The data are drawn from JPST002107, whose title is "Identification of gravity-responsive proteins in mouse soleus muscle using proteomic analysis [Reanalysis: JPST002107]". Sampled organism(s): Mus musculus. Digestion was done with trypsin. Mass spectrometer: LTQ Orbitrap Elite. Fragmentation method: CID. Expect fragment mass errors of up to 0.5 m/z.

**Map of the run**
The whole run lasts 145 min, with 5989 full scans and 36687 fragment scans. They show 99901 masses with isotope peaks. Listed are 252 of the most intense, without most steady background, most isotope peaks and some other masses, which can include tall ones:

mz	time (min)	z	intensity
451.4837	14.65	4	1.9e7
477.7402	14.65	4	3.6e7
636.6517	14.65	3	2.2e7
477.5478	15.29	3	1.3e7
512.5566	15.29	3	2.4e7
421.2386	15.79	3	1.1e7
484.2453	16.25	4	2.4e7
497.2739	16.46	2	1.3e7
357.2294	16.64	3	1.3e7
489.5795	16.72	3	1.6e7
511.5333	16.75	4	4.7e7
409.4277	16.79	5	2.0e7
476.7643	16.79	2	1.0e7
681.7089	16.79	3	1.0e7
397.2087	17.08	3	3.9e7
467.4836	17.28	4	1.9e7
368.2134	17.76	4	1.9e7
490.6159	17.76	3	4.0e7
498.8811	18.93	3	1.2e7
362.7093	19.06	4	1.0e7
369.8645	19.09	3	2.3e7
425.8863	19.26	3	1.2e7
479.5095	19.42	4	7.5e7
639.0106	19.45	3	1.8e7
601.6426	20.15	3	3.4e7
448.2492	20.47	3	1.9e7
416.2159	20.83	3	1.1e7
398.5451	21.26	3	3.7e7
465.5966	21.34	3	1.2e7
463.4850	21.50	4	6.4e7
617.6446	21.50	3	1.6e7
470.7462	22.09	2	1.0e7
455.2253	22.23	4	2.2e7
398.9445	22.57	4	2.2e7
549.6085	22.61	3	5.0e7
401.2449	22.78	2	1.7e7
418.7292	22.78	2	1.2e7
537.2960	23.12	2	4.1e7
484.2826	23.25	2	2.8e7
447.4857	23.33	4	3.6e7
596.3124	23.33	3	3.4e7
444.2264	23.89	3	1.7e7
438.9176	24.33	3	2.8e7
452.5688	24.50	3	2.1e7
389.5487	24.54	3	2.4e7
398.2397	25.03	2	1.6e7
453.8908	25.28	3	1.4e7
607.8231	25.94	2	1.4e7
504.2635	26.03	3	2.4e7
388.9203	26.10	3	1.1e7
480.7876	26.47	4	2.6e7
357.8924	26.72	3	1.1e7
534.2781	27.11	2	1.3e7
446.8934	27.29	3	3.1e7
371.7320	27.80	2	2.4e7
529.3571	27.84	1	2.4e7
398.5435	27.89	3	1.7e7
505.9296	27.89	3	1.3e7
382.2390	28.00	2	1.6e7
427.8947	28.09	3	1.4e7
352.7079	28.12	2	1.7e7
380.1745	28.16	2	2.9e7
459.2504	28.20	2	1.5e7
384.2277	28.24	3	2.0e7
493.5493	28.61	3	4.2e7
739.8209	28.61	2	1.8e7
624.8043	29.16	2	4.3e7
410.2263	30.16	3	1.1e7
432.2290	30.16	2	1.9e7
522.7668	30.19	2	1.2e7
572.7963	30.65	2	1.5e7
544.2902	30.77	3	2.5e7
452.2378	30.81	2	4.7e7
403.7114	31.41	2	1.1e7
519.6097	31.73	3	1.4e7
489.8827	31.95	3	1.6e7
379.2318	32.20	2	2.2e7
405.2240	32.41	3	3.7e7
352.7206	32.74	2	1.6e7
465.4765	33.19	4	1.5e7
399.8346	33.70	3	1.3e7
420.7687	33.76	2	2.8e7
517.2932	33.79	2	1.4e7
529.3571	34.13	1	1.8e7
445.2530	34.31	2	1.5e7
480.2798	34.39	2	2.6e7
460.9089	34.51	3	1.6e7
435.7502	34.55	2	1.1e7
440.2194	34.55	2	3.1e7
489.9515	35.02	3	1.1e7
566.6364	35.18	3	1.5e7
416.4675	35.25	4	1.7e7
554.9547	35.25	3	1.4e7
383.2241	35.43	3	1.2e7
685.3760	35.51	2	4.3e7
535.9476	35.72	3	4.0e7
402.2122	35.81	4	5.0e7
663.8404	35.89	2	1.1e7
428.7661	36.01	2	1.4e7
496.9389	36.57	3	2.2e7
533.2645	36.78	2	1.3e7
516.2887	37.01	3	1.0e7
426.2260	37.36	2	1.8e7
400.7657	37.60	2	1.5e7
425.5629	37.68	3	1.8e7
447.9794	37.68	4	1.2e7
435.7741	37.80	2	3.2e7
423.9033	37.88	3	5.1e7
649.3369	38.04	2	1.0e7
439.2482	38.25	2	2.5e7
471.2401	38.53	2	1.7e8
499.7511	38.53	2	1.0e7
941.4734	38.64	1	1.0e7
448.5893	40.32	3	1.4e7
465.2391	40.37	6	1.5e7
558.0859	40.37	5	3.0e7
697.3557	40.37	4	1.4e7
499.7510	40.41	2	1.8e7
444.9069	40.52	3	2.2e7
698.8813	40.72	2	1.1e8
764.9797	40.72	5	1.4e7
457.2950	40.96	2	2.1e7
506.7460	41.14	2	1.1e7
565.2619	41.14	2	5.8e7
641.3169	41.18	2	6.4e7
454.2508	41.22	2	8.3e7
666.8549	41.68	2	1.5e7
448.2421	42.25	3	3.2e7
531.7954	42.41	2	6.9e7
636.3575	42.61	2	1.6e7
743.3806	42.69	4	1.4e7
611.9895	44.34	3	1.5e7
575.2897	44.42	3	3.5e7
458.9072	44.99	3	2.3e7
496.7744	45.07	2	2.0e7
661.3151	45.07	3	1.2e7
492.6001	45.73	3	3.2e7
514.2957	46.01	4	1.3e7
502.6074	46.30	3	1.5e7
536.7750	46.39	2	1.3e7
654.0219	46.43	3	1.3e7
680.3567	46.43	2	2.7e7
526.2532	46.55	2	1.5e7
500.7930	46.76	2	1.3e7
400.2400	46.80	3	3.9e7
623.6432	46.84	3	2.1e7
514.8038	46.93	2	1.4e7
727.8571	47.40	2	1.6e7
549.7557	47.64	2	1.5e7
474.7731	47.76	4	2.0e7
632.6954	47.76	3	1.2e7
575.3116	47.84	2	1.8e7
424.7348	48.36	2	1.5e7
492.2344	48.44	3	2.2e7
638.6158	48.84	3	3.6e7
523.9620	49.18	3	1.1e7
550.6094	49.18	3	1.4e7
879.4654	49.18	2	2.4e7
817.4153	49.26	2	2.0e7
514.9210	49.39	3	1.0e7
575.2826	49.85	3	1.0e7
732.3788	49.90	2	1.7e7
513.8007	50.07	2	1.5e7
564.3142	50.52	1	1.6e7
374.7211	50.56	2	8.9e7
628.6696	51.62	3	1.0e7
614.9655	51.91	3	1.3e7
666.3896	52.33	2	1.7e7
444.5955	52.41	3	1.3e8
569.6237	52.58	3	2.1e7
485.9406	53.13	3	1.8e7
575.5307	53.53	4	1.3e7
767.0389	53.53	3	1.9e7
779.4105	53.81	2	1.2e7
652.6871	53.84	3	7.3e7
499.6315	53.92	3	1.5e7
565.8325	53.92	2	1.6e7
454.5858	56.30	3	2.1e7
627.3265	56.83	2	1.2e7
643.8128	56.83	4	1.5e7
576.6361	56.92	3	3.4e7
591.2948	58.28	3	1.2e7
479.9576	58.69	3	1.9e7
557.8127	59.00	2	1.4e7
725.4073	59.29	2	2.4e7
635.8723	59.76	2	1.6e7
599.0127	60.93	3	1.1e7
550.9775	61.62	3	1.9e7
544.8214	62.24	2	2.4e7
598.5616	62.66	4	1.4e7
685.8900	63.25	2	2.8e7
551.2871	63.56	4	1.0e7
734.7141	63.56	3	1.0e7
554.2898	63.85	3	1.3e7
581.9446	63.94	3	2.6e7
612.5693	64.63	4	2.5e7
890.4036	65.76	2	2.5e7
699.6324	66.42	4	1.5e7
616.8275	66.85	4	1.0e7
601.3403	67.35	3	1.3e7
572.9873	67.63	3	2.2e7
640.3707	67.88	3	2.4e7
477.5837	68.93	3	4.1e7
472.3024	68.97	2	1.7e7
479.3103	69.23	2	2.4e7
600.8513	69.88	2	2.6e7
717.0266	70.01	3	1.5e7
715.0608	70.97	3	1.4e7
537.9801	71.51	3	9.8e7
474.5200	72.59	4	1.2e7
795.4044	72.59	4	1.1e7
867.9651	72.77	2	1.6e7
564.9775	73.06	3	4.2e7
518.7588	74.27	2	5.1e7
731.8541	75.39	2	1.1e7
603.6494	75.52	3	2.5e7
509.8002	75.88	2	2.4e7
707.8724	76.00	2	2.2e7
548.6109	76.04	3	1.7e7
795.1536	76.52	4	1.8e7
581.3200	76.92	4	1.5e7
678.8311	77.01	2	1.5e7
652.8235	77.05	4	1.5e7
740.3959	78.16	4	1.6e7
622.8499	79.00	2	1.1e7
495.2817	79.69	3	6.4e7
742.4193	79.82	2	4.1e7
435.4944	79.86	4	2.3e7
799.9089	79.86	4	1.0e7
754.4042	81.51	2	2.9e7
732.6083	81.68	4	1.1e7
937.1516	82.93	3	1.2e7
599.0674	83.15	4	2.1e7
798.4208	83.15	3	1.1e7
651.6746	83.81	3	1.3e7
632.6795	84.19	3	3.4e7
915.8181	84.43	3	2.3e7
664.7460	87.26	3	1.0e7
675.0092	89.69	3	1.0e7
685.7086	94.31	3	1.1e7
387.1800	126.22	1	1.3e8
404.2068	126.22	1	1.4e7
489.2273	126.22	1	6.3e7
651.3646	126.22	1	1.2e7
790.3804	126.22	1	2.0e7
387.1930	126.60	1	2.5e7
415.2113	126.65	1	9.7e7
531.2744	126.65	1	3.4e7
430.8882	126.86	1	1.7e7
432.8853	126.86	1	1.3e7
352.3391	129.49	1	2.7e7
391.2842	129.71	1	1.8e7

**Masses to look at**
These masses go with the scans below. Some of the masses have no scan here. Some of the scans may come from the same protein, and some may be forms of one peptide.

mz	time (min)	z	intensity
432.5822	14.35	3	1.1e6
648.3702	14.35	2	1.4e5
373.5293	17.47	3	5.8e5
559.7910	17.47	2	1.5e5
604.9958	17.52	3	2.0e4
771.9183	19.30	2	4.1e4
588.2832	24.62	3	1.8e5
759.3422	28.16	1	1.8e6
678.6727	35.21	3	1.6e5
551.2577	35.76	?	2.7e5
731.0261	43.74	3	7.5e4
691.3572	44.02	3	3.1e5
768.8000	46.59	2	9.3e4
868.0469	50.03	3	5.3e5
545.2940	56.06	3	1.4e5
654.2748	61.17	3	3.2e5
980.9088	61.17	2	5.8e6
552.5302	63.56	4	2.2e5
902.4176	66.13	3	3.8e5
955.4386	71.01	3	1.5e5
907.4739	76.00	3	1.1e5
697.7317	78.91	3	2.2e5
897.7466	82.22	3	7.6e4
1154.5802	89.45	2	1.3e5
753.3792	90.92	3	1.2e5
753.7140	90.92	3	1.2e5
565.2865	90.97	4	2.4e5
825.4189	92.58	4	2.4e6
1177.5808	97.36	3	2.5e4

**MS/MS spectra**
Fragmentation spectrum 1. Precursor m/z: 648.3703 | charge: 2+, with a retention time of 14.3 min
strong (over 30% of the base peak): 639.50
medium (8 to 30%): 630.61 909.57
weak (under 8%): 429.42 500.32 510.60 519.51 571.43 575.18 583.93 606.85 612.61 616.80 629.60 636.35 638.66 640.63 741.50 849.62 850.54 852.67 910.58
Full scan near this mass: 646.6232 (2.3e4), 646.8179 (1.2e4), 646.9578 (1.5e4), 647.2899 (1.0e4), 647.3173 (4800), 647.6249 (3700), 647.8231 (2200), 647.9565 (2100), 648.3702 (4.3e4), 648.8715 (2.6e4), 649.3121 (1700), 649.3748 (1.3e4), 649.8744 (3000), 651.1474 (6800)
First choice: EALEKAGPAPKGK
Conf.: 90%
From: Actin maturation protease (Actmap, J3QPC3)
Peak annotations: 429.42 y4, 500.32 y5, 571.43 b5, 583.93 y12^2, 639.50 prec-18^2, 849.62 b9-18

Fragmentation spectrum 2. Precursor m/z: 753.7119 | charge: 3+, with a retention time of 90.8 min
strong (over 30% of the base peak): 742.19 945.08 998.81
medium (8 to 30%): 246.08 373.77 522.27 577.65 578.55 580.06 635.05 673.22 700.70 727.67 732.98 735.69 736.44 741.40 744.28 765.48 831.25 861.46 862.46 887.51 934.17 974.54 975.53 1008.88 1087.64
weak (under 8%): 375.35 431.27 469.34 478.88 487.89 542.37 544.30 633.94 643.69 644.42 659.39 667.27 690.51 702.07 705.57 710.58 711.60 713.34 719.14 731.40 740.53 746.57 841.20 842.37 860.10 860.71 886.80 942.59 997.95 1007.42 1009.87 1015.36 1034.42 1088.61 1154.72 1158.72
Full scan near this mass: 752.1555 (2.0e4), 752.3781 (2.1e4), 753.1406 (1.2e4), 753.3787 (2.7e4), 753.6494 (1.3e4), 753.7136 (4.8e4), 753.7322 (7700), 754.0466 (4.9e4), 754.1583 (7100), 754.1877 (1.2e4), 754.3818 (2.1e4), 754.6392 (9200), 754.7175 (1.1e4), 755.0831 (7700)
First choice: QNKDLMELQ(deam)ALIDSHFEAR
Conf.: 85%
Other contenders: something else (confidence 15%)
From: Troponin T, fast skeletal muscle (Tnnt3, Q9QZ47)
Peak annotations: 246.08 y2, 373.77 y6^2, 375.35 y3, 431.27 y7^2, 487.89 y8^2, 522.27 y4, 544.30 y9^2, 580.06 y10^2, 644.42 y11^2, 659.39 y5, 673.22 y17^3, 700.70 y12^2, 713.34 b6-17, 746.57 y6, 765.48 y13^2, 831.25 y14^2, 861.46 y7, 862.46 y7 isotope, 887.51 y15^2, 934.17 b16-18^2, 945.08 y16^2, 974.54 y8, 975.53 y8 isotope, 998.81 b17-18^2, 1007.42 b17^2, 1008.88 y17^2, 1087.64 y9, 1088.61 y9 isotope, 1158.72 y10

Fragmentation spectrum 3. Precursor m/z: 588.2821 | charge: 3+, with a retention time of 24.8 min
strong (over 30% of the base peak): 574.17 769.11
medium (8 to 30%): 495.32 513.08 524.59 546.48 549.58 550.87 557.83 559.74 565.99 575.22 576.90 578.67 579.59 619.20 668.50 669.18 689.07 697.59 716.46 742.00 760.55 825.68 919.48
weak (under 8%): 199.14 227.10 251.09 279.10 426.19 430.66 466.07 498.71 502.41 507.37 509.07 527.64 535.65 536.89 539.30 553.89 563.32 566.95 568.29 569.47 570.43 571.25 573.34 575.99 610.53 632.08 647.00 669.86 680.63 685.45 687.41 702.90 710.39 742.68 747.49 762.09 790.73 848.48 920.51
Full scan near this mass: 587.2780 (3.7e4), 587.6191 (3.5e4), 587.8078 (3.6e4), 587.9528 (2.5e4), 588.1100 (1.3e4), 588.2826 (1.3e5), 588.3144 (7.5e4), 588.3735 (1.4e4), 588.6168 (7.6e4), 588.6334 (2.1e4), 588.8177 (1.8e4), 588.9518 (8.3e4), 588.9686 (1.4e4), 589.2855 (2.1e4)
First choice: ILC(cam)NK(carb)C(cam)ATREDSPR
Conf.: 85%
Other contenders: something else (confidence 15%)
From: Four and a half LIM domains protein 1 (Fhl1, P97447)
Peak annotations: 199.14 a2, 227.10 b2, 513.08 y12^3, 546.48 y9^2, 550.87 y13^3, 689.07 y11^2, 702.90 b11^2, 769.11 y12^2, 825.68 y13^2

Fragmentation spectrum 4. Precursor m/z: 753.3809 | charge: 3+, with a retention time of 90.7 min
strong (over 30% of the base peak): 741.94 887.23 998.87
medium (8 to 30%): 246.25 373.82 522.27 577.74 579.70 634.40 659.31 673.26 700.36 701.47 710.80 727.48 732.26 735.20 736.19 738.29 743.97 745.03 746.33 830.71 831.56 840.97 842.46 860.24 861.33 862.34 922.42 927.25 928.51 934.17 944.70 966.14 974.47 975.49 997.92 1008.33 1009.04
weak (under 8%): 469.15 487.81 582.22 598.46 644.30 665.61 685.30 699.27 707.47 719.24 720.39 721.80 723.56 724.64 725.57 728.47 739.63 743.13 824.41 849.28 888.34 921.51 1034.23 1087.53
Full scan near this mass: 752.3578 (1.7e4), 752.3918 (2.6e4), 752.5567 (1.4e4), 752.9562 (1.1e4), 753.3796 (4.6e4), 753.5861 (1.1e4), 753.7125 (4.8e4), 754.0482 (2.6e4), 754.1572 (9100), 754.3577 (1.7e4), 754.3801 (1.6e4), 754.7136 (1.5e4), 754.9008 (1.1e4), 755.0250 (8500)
Relative to scan 2, this peptide measures about 0.99 Da lighter. Shared peaks include that scan's y6^2, y7, y8, y8^2, y9, y12^2, y15^2 and y16^2.
First choice: QNKDLMELQALIDSHFEAR
Conf.: 99%
From: Troponin T, fast skeletal muscle (Tnnt3, Q9QZ47)
Peak annotations: 246.25 y2, 373.82 y6^2, 469.15 b4-17, 487.81 y8^2, 522.27 y4, 579.70 y10^2 or b15^3, 582.22 b5-17, 659.31 y5, 700.36 y12^2, 710.80 y18^3, 746.33 y6, 830.71 y14^2, 842.46 b7-17, 861.33 y7, 862.34 y7 isotope, 887.23 y15^2, 944.70 y16^2, 974.47 y8, 975.49 y8 isotope, 1087.53 y9

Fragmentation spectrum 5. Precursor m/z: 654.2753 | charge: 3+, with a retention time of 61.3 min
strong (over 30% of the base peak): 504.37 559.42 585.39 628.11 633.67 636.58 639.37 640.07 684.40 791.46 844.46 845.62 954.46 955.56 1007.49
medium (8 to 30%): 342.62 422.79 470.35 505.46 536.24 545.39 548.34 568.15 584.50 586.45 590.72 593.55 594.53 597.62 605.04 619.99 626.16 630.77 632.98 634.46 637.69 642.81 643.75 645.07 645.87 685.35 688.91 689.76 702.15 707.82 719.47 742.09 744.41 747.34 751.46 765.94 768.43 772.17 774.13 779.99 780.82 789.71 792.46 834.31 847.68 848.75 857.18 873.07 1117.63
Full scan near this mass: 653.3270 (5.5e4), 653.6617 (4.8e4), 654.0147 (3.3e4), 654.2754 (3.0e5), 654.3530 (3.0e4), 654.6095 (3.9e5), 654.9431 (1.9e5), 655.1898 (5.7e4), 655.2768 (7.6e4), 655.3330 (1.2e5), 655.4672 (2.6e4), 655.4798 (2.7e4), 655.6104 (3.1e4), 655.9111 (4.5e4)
First choice: FTAVEDQYYC(cam)VDC(cam)YK
Conf.: 99%
From: Four and a half LIM domains protein 1 (Fhl1, P97447)
Peak annotations: 422.79 y6^2, 470.35 y3, 504.37 y7^2, 548.34 b5, 559.42 b9^2, 585.39 y4, 586.45 y4 isotope, 639.37 b10^2, 684.40 y5, 685.35 y5 isotope, 688.91 b11^2, 772.17 y11^2, 791.46 b7, 792.46 b7 isotope, 844.46 y6, 845.62 y6 isotope, 857.18 y13^2, 954.46 b8, 955.56 b8 isotope, 1007.49 y7, 1117.63 b9

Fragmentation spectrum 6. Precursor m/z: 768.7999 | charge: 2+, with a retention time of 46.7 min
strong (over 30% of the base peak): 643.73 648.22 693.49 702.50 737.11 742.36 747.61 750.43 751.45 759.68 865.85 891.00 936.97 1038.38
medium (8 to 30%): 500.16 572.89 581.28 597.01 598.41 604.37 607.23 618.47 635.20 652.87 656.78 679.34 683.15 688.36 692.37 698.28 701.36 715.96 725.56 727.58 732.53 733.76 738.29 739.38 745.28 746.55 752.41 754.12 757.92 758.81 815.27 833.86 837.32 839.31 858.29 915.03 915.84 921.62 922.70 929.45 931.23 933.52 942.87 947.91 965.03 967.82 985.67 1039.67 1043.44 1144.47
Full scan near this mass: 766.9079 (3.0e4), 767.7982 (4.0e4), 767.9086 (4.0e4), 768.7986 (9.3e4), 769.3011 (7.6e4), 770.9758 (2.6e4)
First choice: C(cam)FDKFC(cam)ANTC(cam)VD
Conf.: 99%
From: Four and a half LIM domains protein 1 (Fhl1, P97447)
Peak annotations: 679.34 y6, 698.28 b5, 702.50 b11^2, 759.68 prec-18^2, 839.31 y7, 858.29 b6, 929.45 b7, 1043.44 b8, 1144.47 b9

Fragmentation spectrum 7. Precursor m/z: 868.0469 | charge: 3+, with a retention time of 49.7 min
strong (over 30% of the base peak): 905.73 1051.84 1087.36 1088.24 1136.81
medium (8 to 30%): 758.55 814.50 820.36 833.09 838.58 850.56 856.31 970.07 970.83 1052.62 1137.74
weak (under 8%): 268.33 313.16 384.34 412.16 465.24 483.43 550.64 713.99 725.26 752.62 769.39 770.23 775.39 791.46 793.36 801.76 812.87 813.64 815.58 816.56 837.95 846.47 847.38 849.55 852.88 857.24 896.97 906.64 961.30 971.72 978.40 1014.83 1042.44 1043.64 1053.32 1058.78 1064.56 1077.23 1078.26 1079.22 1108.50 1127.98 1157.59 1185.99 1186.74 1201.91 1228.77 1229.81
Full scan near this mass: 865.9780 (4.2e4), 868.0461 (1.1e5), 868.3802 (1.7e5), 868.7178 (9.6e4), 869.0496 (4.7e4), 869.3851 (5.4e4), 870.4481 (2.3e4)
First choice: GSSVVAYEGQSWH(cam)DYC(cam)FHC(cam)KK
Conf.: 60%
Other contenders: something else (confidence 40%)
From: Four and a half LIM domains protein 1 (Fhl1, P97447), if the peptide is right
Peak annotations: 313.16 b4-18, 769.39 y10^2, 775.39 b8-18, 793.36 b8, 812.87 y11^2, 820.36 y19^3, 850.56 b9, 905.73 y13^2, 970.07 y14^2, 978.40 b10, 1042.44 y7, 1051.84 y15^2, 1087.36 y16^2, 1136.81 y17^2, 1185.99 y18^2, 1228.77 b20^2

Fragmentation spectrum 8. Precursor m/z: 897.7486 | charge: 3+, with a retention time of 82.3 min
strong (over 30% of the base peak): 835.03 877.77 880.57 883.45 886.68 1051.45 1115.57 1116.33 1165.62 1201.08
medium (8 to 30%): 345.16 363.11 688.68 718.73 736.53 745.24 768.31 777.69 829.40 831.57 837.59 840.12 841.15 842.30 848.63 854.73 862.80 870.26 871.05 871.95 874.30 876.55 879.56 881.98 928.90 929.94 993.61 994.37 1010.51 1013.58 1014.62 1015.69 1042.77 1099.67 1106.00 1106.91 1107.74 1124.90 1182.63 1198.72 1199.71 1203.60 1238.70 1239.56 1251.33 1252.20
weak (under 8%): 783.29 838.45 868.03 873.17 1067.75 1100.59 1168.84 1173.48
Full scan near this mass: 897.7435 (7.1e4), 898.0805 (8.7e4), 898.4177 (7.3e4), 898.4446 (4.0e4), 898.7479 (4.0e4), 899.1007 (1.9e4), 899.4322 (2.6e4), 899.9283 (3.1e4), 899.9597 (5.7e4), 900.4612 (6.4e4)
First choice: (carb)-FTAVEDQYYC(cam)VDC(cam)YKNFVAKK
Conf.: 25%
Other contenders: something else (confidence 75%)
From: Four and a half LIM domains protein 1 (Fhl1, P97447), if the peptide is right
Peak annotations: 345.16 b3-18, 363.11 b3, 768.31 b12^2, 993.61 y15^2 or b15^2, 1051.45 y16^2, 1115.57 y17^2, 1173.48 b18^2, 1251.33 y20^2

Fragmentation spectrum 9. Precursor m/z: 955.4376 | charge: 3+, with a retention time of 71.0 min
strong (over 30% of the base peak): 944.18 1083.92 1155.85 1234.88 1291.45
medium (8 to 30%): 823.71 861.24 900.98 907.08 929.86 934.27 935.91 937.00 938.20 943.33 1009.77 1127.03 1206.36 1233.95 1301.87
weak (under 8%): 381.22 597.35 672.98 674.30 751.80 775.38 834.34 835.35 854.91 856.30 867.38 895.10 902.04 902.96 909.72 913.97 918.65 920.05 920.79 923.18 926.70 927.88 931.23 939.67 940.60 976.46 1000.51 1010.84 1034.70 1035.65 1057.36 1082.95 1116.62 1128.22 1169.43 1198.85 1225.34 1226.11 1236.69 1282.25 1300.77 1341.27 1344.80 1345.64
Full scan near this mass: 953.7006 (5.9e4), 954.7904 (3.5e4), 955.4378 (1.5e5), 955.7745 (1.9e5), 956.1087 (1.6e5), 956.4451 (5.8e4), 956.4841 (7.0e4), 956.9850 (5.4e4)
First choice: (cam)-QVIGTGSFFPKGEDFYC(cam)VTC(cam)HETK
Conf.: 30%
Other contenders: something else (confidence 70%)
From: Four and a half LIM domains protein 1 (Fhl1, P97447), if the peptide is right
Peak annotations: 381.22 b3-17, 674.30 y5, 775.38 y6, 823.71 y13^2, 856.30 y7-18, 907.08 b16-18^2 or b23^3, 935.91 y15^2, 976.46 b9-18, 1009.77 y16^2, 1082.95 y17^2, 1233.95 y21^2

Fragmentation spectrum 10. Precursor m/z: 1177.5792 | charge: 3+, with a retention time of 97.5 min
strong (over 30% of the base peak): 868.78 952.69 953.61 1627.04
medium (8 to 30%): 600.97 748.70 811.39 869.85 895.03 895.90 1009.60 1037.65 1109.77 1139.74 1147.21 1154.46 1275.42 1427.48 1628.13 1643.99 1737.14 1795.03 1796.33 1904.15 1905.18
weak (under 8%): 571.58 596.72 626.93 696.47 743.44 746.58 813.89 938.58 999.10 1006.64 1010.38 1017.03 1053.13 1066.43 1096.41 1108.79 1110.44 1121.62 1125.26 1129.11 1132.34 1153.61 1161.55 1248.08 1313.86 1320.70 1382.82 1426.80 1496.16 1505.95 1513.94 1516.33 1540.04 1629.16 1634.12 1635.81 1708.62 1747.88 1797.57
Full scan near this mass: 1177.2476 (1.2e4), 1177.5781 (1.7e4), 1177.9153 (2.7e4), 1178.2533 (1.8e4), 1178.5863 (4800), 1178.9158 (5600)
First choice: unassigned

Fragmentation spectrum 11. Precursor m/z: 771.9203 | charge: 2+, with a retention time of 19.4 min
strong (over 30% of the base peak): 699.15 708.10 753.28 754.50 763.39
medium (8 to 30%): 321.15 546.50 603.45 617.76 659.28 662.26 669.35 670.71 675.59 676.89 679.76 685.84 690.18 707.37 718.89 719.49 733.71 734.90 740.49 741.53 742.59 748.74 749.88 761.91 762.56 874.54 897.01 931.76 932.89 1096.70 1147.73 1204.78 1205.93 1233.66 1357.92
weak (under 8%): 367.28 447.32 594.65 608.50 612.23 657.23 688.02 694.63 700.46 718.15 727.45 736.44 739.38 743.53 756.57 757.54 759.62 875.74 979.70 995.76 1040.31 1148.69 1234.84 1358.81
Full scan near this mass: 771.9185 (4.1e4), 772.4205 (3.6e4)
First choice: KPISAD(cam)AKEVHYK
Conf.: 40%
Other contenders: KPISADAK(cam)EVHYK (confidence 5%); something else (confidence 55%)
From: Four and a half LIM domains protein 1 (Fhl1, P97447), if the peptide is right
Peak annotations (best match): 321.15 b3-18, 447.32 y3, 546.50 y4, 669.35 b6, 675.59 y5, 699.15 b12^2 or y12-18^2, 708.10 y12^2, 740.49 b7, 763.39 prec-18^2, 874.54 y7, 979.70 b9-18, 1096.70 b10, 1204.78 y10, 1205.93 y10 isotope, 1233.66 b11, 1234.84 b11 isotope

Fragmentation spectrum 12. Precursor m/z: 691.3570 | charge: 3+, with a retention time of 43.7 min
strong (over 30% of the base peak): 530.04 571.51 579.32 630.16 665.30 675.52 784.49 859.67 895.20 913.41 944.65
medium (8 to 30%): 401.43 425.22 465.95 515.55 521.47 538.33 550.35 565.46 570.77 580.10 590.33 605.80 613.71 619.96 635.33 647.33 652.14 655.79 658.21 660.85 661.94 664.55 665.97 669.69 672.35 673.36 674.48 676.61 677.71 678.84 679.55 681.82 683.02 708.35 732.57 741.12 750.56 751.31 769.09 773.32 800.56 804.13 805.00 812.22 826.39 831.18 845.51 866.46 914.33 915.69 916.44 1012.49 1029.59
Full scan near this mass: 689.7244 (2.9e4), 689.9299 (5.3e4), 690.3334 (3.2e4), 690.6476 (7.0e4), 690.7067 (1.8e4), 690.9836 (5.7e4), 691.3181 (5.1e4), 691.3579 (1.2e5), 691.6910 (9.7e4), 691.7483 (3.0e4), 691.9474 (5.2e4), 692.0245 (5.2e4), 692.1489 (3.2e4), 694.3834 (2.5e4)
First choice: unassigned

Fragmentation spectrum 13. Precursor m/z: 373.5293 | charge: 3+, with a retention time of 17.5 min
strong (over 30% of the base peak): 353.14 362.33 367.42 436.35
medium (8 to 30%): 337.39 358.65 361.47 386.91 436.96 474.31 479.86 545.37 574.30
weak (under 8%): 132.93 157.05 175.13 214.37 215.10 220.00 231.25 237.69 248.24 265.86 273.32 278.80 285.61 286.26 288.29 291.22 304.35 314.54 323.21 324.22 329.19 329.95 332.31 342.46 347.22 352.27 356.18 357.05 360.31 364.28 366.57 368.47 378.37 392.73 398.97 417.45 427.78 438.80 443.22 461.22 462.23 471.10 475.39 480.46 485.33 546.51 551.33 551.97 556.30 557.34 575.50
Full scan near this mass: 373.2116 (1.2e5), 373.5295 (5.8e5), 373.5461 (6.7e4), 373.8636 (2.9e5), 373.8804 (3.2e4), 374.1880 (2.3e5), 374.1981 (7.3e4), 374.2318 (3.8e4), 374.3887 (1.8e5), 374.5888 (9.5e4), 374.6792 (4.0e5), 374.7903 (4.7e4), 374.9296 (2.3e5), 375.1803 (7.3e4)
First choice: C(cam)SVNLANK(cam)R
Conf.: 90%
From: Four and a half LIM domains protein 1 (Fhl1, P97447)
Peak annotations: 175.13 y1, 329.19 b3-18, 347.22 b3, 360.31 y2, 367.42 prec-18^3, 386.91 y6^2, 436.35 y7^2, 461.22 b4, 462.23 b4 isotope, 474.31 y3, 475.39 y3 isotope, 479.86 y8^2, 545.37 y4, 546.51 y4 isotope, 574.30 b5

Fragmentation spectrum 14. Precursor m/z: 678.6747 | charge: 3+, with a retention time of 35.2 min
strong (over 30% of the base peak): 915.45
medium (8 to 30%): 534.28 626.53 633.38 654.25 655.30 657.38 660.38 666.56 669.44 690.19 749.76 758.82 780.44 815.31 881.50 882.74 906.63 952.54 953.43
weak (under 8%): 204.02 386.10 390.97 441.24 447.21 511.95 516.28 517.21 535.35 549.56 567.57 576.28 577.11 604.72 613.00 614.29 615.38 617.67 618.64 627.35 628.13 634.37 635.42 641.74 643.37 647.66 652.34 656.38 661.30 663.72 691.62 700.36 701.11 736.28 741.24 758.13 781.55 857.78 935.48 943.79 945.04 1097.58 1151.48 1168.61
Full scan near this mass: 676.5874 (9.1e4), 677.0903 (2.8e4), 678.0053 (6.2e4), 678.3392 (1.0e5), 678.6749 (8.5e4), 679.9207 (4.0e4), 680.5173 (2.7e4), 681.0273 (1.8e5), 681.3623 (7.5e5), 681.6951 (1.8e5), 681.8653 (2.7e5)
First choice: CAKCLHPLASETFVSKDGK
Conf.: 99%
From: Four and a half LIM domains protein 1 (Fhl1, P97447)
Peak annotations: 441.24 y8^2, 447.21 y4, 516.28 y5-18, 534.28 y5, 535.35 y5 isotope, 633.38 y6, 634.37 y6 isotope, 690.19 y13^2, 758.82 y14^2, 780.44 y7, 781.55 y7 isotope, 815.31 y15^2, 881.50 y8, 915.45 b17^2, 1097.58 y10, 1168.61 y11

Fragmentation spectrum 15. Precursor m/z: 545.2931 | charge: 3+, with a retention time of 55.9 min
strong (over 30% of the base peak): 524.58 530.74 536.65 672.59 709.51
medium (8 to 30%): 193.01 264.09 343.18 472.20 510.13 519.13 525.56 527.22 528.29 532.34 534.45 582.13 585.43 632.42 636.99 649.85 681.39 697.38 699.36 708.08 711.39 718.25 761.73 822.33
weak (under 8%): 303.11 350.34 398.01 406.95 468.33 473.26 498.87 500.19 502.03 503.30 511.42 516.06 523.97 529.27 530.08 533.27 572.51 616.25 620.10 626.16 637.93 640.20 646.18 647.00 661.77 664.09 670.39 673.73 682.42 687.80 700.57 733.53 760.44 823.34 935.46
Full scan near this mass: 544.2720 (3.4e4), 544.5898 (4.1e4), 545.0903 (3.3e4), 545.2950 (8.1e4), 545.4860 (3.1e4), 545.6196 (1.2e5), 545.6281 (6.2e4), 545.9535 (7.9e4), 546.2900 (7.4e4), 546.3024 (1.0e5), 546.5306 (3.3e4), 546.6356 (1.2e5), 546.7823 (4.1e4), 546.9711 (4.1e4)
First choice: not identified

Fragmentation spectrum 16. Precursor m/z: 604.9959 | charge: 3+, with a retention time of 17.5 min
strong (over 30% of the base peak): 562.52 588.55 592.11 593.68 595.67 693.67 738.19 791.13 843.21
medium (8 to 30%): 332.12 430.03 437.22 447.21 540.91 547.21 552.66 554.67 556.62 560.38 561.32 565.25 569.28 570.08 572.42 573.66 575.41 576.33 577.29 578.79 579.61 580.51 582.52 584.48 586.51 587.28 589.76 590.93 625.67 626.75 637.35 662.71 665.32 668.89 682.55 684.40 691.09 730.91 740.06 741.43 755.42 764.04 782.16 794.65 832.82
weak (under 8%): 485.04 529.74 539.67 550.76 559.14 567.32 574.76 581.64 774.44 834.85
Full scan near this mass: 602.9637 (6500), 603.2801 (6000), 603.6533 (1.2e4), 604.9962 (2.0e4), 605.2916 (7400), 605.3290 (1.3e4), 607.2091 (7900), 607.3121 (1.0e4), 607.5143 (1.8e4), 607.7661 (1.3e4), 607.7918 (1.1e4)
First choice: KPISADAKEVHYK(cam)NR
Conf.: 20%
Other contenders: KPISADAKEVH(cam)YKNR (confidence 10%); something else (confidence 70%)
From: Four and a half LIM domains protein 1 (Fhl1, P97447), if the peptide is right
Peak annotations (best match): 562.52 y14^3, 588.55 b11^2, 637.35 y4, 738.19 y12^2, 774.44 y5, 794.65 y13^2, 843.21 y14^2

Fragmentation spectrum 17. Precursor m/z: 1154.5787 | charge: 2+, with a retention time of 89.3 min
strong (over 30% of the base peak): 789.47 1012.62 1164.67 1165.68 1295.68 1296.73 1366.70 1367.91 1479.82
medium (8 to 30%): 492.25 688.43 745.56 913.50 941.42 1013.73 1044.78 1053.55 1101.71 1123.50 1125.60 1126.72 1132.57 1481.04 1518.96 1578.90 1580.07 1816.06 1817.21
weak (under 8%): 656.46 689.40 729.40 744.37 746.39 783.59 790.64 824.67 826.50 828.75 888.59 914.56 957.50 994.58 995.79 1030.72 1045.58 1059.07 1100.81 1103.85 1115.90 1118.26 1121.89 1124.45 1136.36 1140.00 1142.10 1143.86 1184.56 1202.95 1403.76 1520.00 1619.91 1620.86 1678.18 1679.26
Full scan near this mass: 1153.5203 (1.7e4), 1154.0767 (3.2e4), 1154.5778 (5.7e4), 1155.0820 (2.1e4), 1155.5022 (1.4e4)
First choice: unknown

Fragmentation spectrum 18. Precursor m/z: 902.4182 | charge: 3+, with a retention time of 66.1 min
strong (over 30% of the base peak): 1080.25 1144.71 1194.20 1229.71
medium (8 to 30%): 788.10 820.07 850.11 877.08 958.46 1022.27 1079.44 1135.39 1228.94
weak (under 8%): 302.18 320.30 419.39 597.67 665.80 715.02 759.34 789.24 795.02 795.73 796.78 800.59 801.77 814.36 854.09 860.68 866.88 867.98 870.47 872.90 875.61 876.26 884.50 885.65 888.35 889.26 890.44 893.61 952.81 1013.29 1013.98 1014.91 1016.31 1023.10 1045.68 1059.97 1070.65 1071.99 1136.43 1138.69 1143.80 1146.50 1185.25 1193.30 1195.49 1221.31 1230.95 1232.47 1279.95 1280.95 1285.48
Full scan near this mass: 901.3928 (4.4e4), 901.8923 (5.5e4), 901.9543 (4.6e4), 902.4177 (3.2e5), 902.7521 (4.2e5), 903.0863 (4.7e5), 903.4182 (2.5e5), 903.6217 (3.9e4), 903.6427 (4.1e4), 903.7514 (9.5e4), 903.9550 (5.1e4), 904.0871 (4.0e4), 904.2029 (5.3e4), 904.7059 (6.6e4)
First choice: FTAVEDQYYC(cam)VDC(cam)YK(cam)NFVAKK
Conf.: 15%
Other contenders: FTAVEDQYYC(cam)VDC(cam)YKNFVAK(cam)K (confidence 15%); FTAVEDQYYC(cam)VD(cam)C(cam)YKNFVAKK (confidence 5%); something else (confidence 65%)
From: Four and a half LIM domains protein 1 (Fhl1, P97447), if the peptide is right
Peak annotations (best match): 302.18 b3-18, 419.39 b4, 795.02 y12^2, 820.07 y19^3, 1022.27 y15^2, 1079.44 y16^2, 1135.39 y17-18^2 or y17-17^2, 1228.94 y19^2

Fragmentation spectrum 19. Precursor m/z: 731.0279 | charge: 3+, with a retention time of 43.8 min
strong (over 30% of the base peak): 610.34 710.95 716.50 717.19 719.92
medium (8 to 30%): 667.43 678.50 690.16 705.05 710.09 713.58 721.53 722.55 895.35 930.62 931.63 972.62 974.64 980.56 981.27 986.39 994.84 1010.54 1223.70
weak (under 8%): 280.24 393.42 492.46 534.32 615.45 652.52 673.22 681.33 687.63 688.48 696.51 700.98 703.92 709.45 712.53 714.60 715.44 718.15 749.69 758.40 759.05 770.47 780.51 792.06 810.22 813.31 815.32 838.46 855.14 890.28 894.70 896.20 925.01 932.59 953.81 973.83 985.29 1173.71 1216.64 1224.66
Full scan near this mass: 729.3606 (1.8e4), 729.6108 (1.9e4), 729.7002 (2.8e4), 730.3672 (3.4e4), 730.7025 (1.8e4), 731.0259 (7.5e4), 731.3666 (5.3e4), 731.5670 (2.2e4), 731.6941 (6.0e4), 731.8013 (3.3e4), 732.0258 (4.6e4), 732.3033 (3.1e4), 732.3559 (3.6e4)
First choice: C(cam)AK(carb)C(cam)LHPLASETFVSKDGK
Conf.: 35%
Other contenders: (carb)-C(cam)AKC(cam)LHPLASETFVSKDGK (confidence 5%); something else (confidence 60%)
From: Four and a half LIM domains protein 1 (Fhl1, P97447), if the peptide is right
Peak annotations (best match): 534.32 y5, 690.16 y13^2, 758.40 y14^2, 780.51 y7, 813.31 b6, 895.35 y16^2, 980.56 y17^2, 994.84 b17^2, 1010.54 y9

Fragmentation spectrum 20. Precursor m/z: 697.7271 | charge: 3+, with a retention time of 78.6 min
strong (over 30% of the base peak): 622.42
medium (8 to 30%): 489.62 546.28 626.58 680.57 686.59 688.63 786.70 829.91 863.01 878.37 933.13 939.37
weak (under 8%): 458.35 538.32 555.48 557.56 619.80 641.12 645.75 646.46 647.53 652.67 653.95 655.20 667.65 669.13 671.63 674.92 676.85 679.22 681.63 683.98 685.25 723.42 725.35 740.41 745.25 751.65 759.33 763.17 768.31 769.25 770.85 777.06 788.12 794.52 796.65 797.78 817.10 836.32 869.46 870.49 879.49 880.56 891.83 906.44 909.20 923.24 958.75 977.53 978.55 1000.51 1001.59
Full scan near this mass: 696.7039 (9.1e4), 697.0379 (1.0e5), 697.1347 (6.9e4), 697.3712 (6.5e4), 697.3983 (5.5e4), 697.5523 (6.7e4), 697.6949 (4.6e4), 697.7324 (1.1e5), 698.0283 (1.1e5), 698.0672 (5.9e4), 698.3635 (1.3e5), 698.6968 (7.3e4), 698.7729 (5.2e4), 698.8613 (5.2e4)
First choice: not identified

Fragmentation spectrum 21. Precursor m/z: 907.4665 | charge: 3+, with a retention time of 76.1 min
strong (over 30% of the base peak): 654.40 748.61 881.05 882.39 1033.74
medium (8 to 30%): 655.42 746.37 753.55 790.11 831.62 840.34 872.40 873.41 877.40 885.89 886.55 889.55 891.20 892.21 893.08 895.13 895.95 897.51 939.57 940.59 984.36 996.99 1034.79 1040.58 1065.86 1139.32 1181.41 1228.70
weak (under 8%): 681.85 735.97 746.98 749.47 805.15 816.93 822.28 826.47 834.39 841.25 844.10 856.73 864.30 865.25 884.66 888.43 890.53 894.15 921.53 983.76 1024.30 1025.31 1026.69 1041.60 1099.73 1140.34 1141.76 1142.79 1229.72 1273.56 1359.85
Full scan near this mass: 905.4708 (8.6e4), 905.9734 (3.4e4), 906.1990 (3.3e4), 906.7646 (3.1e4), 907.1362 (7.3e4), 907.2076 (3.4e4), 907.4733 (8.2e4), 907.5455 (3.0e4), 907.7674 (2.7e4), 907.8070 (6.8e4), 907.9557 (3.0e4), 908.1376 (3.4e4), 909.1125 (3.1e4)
First choice: KTFSHELSDFGLESTTGEVPVVAIR selected as M+1
Conf.: 45%
Other contenders: something else (confidence 55%)
From: Protein disulfide-isomerase A3 (Pdia3, P27773), if the peptide is right
Peak annotations: 654.40 y6, 655.42 y6 isotope, 681.85 b12^2, 735.97 y14^2, 746.37 b13^2, 753.55 y7, 790.11 b14^2, 826.47 b7-17, 831.62 b15-18^2, 840.34 b15^2, 882.39 y8, 886.55 y17-18^2, 891.20 b16^2, 895.95 y17^2, 921.53 y9-18, 939.57 y9, 940.59 y9 isotope, 984.36 b18^2, 1033.74 b19^2, 1040.58 y10, 1041.60 y10 isotope, 1141.76 y11, 1181.41 b22^2, 1228.70 y12, 1229.72 y12 isotope

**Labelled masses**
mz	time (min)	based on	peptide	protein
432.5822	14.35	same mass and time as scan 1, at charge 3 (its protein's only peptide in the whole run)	EALEKAGPAPKGK	Actmap (rests on one peptide)
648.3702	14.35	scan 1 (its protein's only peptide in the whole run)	EALEKAGPAPKGK	Actmap (rests on one peptide)
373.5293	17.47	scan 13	C(cam)SVNLANK(cam)R	Fhl1
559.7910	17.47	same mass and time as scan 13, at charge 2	C(cam)SVNLANK(cam)R	Fhl1
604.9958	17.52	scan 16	KPISADAKEVHYK(cam)NR (only a guess)	Fhl1, if the peptide is right
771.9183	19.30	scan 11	KPISAD(cam)AKEVHYK (only a guess)	Fhl1, if the peptide is right
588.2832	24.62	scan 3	ILC(cam)NK(carb)C(cam)ATREDSPR	Fhl1
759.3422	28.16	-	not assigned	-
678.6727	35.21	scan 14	CAKCLHPLASETFVSKDGK	Fhl1
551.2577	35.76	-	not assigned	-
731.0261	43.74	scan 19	C(cam)AK(carb)C(cam)LHPLASETFVSKDGK (only a guess)	Fhl1, if the peptide is right
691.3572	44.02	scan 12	not assigned	-
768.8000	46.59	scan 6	C(cam)FDKFC(cam)ANTC(cam)VD	Fhl1
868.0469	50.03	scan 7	GSSVVAYEGQSWH(cam)DYC(cam)FHC(cam)KK (uncertain)	Fhl1, if the peptide is right
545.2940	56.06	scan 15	not assigned	-
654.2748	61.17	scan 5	FTAVEDQYYC(cam)VDC(cam)YK	Fhl1
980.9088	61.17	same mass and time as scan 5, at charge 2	FTAVEDQYYC(cam)VDC(cam)YK	Fhl1
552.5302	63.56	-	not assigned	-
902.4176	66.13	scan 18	FTAVEDQYYC(cam)VDC(cam)YK(cam)NFVAKK (only a guess)	Fhl1, if the peptide is right
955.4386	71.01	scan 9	(cam)-QVIGTGSFFPKGEDFYC(cam)VTC(cam)HETK (only a guess)	Fhl1, if the peptide is right
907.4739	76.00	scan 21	KTFSHELSDFGLESTTGEVPVVAIR selected as M+1 (only a guess)	Pdia3, if the peptide is right
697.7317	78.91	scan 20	not assigned	-
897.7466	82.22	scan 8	(carb)-FTAVEDQYYC(cam)VDC(cam)YKNFVAKK (only a guess)	Fhl1, if the peptide is right
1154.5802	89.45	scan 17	not assigned	-
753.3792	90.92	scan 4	QNKDLMELQALIDSHFEAR	Tnnt3
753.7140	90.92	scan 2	QNKDLMELQ(deam)ALIDSHFEAR	Tnnt3
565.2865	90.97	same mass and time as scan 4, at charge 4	QNKDLMELQALIDSHFEAR	Tnnt3
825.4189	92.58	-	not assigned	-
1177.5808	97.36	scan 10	not assigned	-

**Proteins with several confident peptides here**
- Scans 3, 5, 6, 13 and 14: 5 peptides of Four and a half LIM domains protein 1 (Fhl1, P97447). These scans cover residues 31-42, 68-100, 200-214 and 255-263 of its 280 residues. Scans 7, 8, 9, 11, 16, 18 and 19 may belong here too.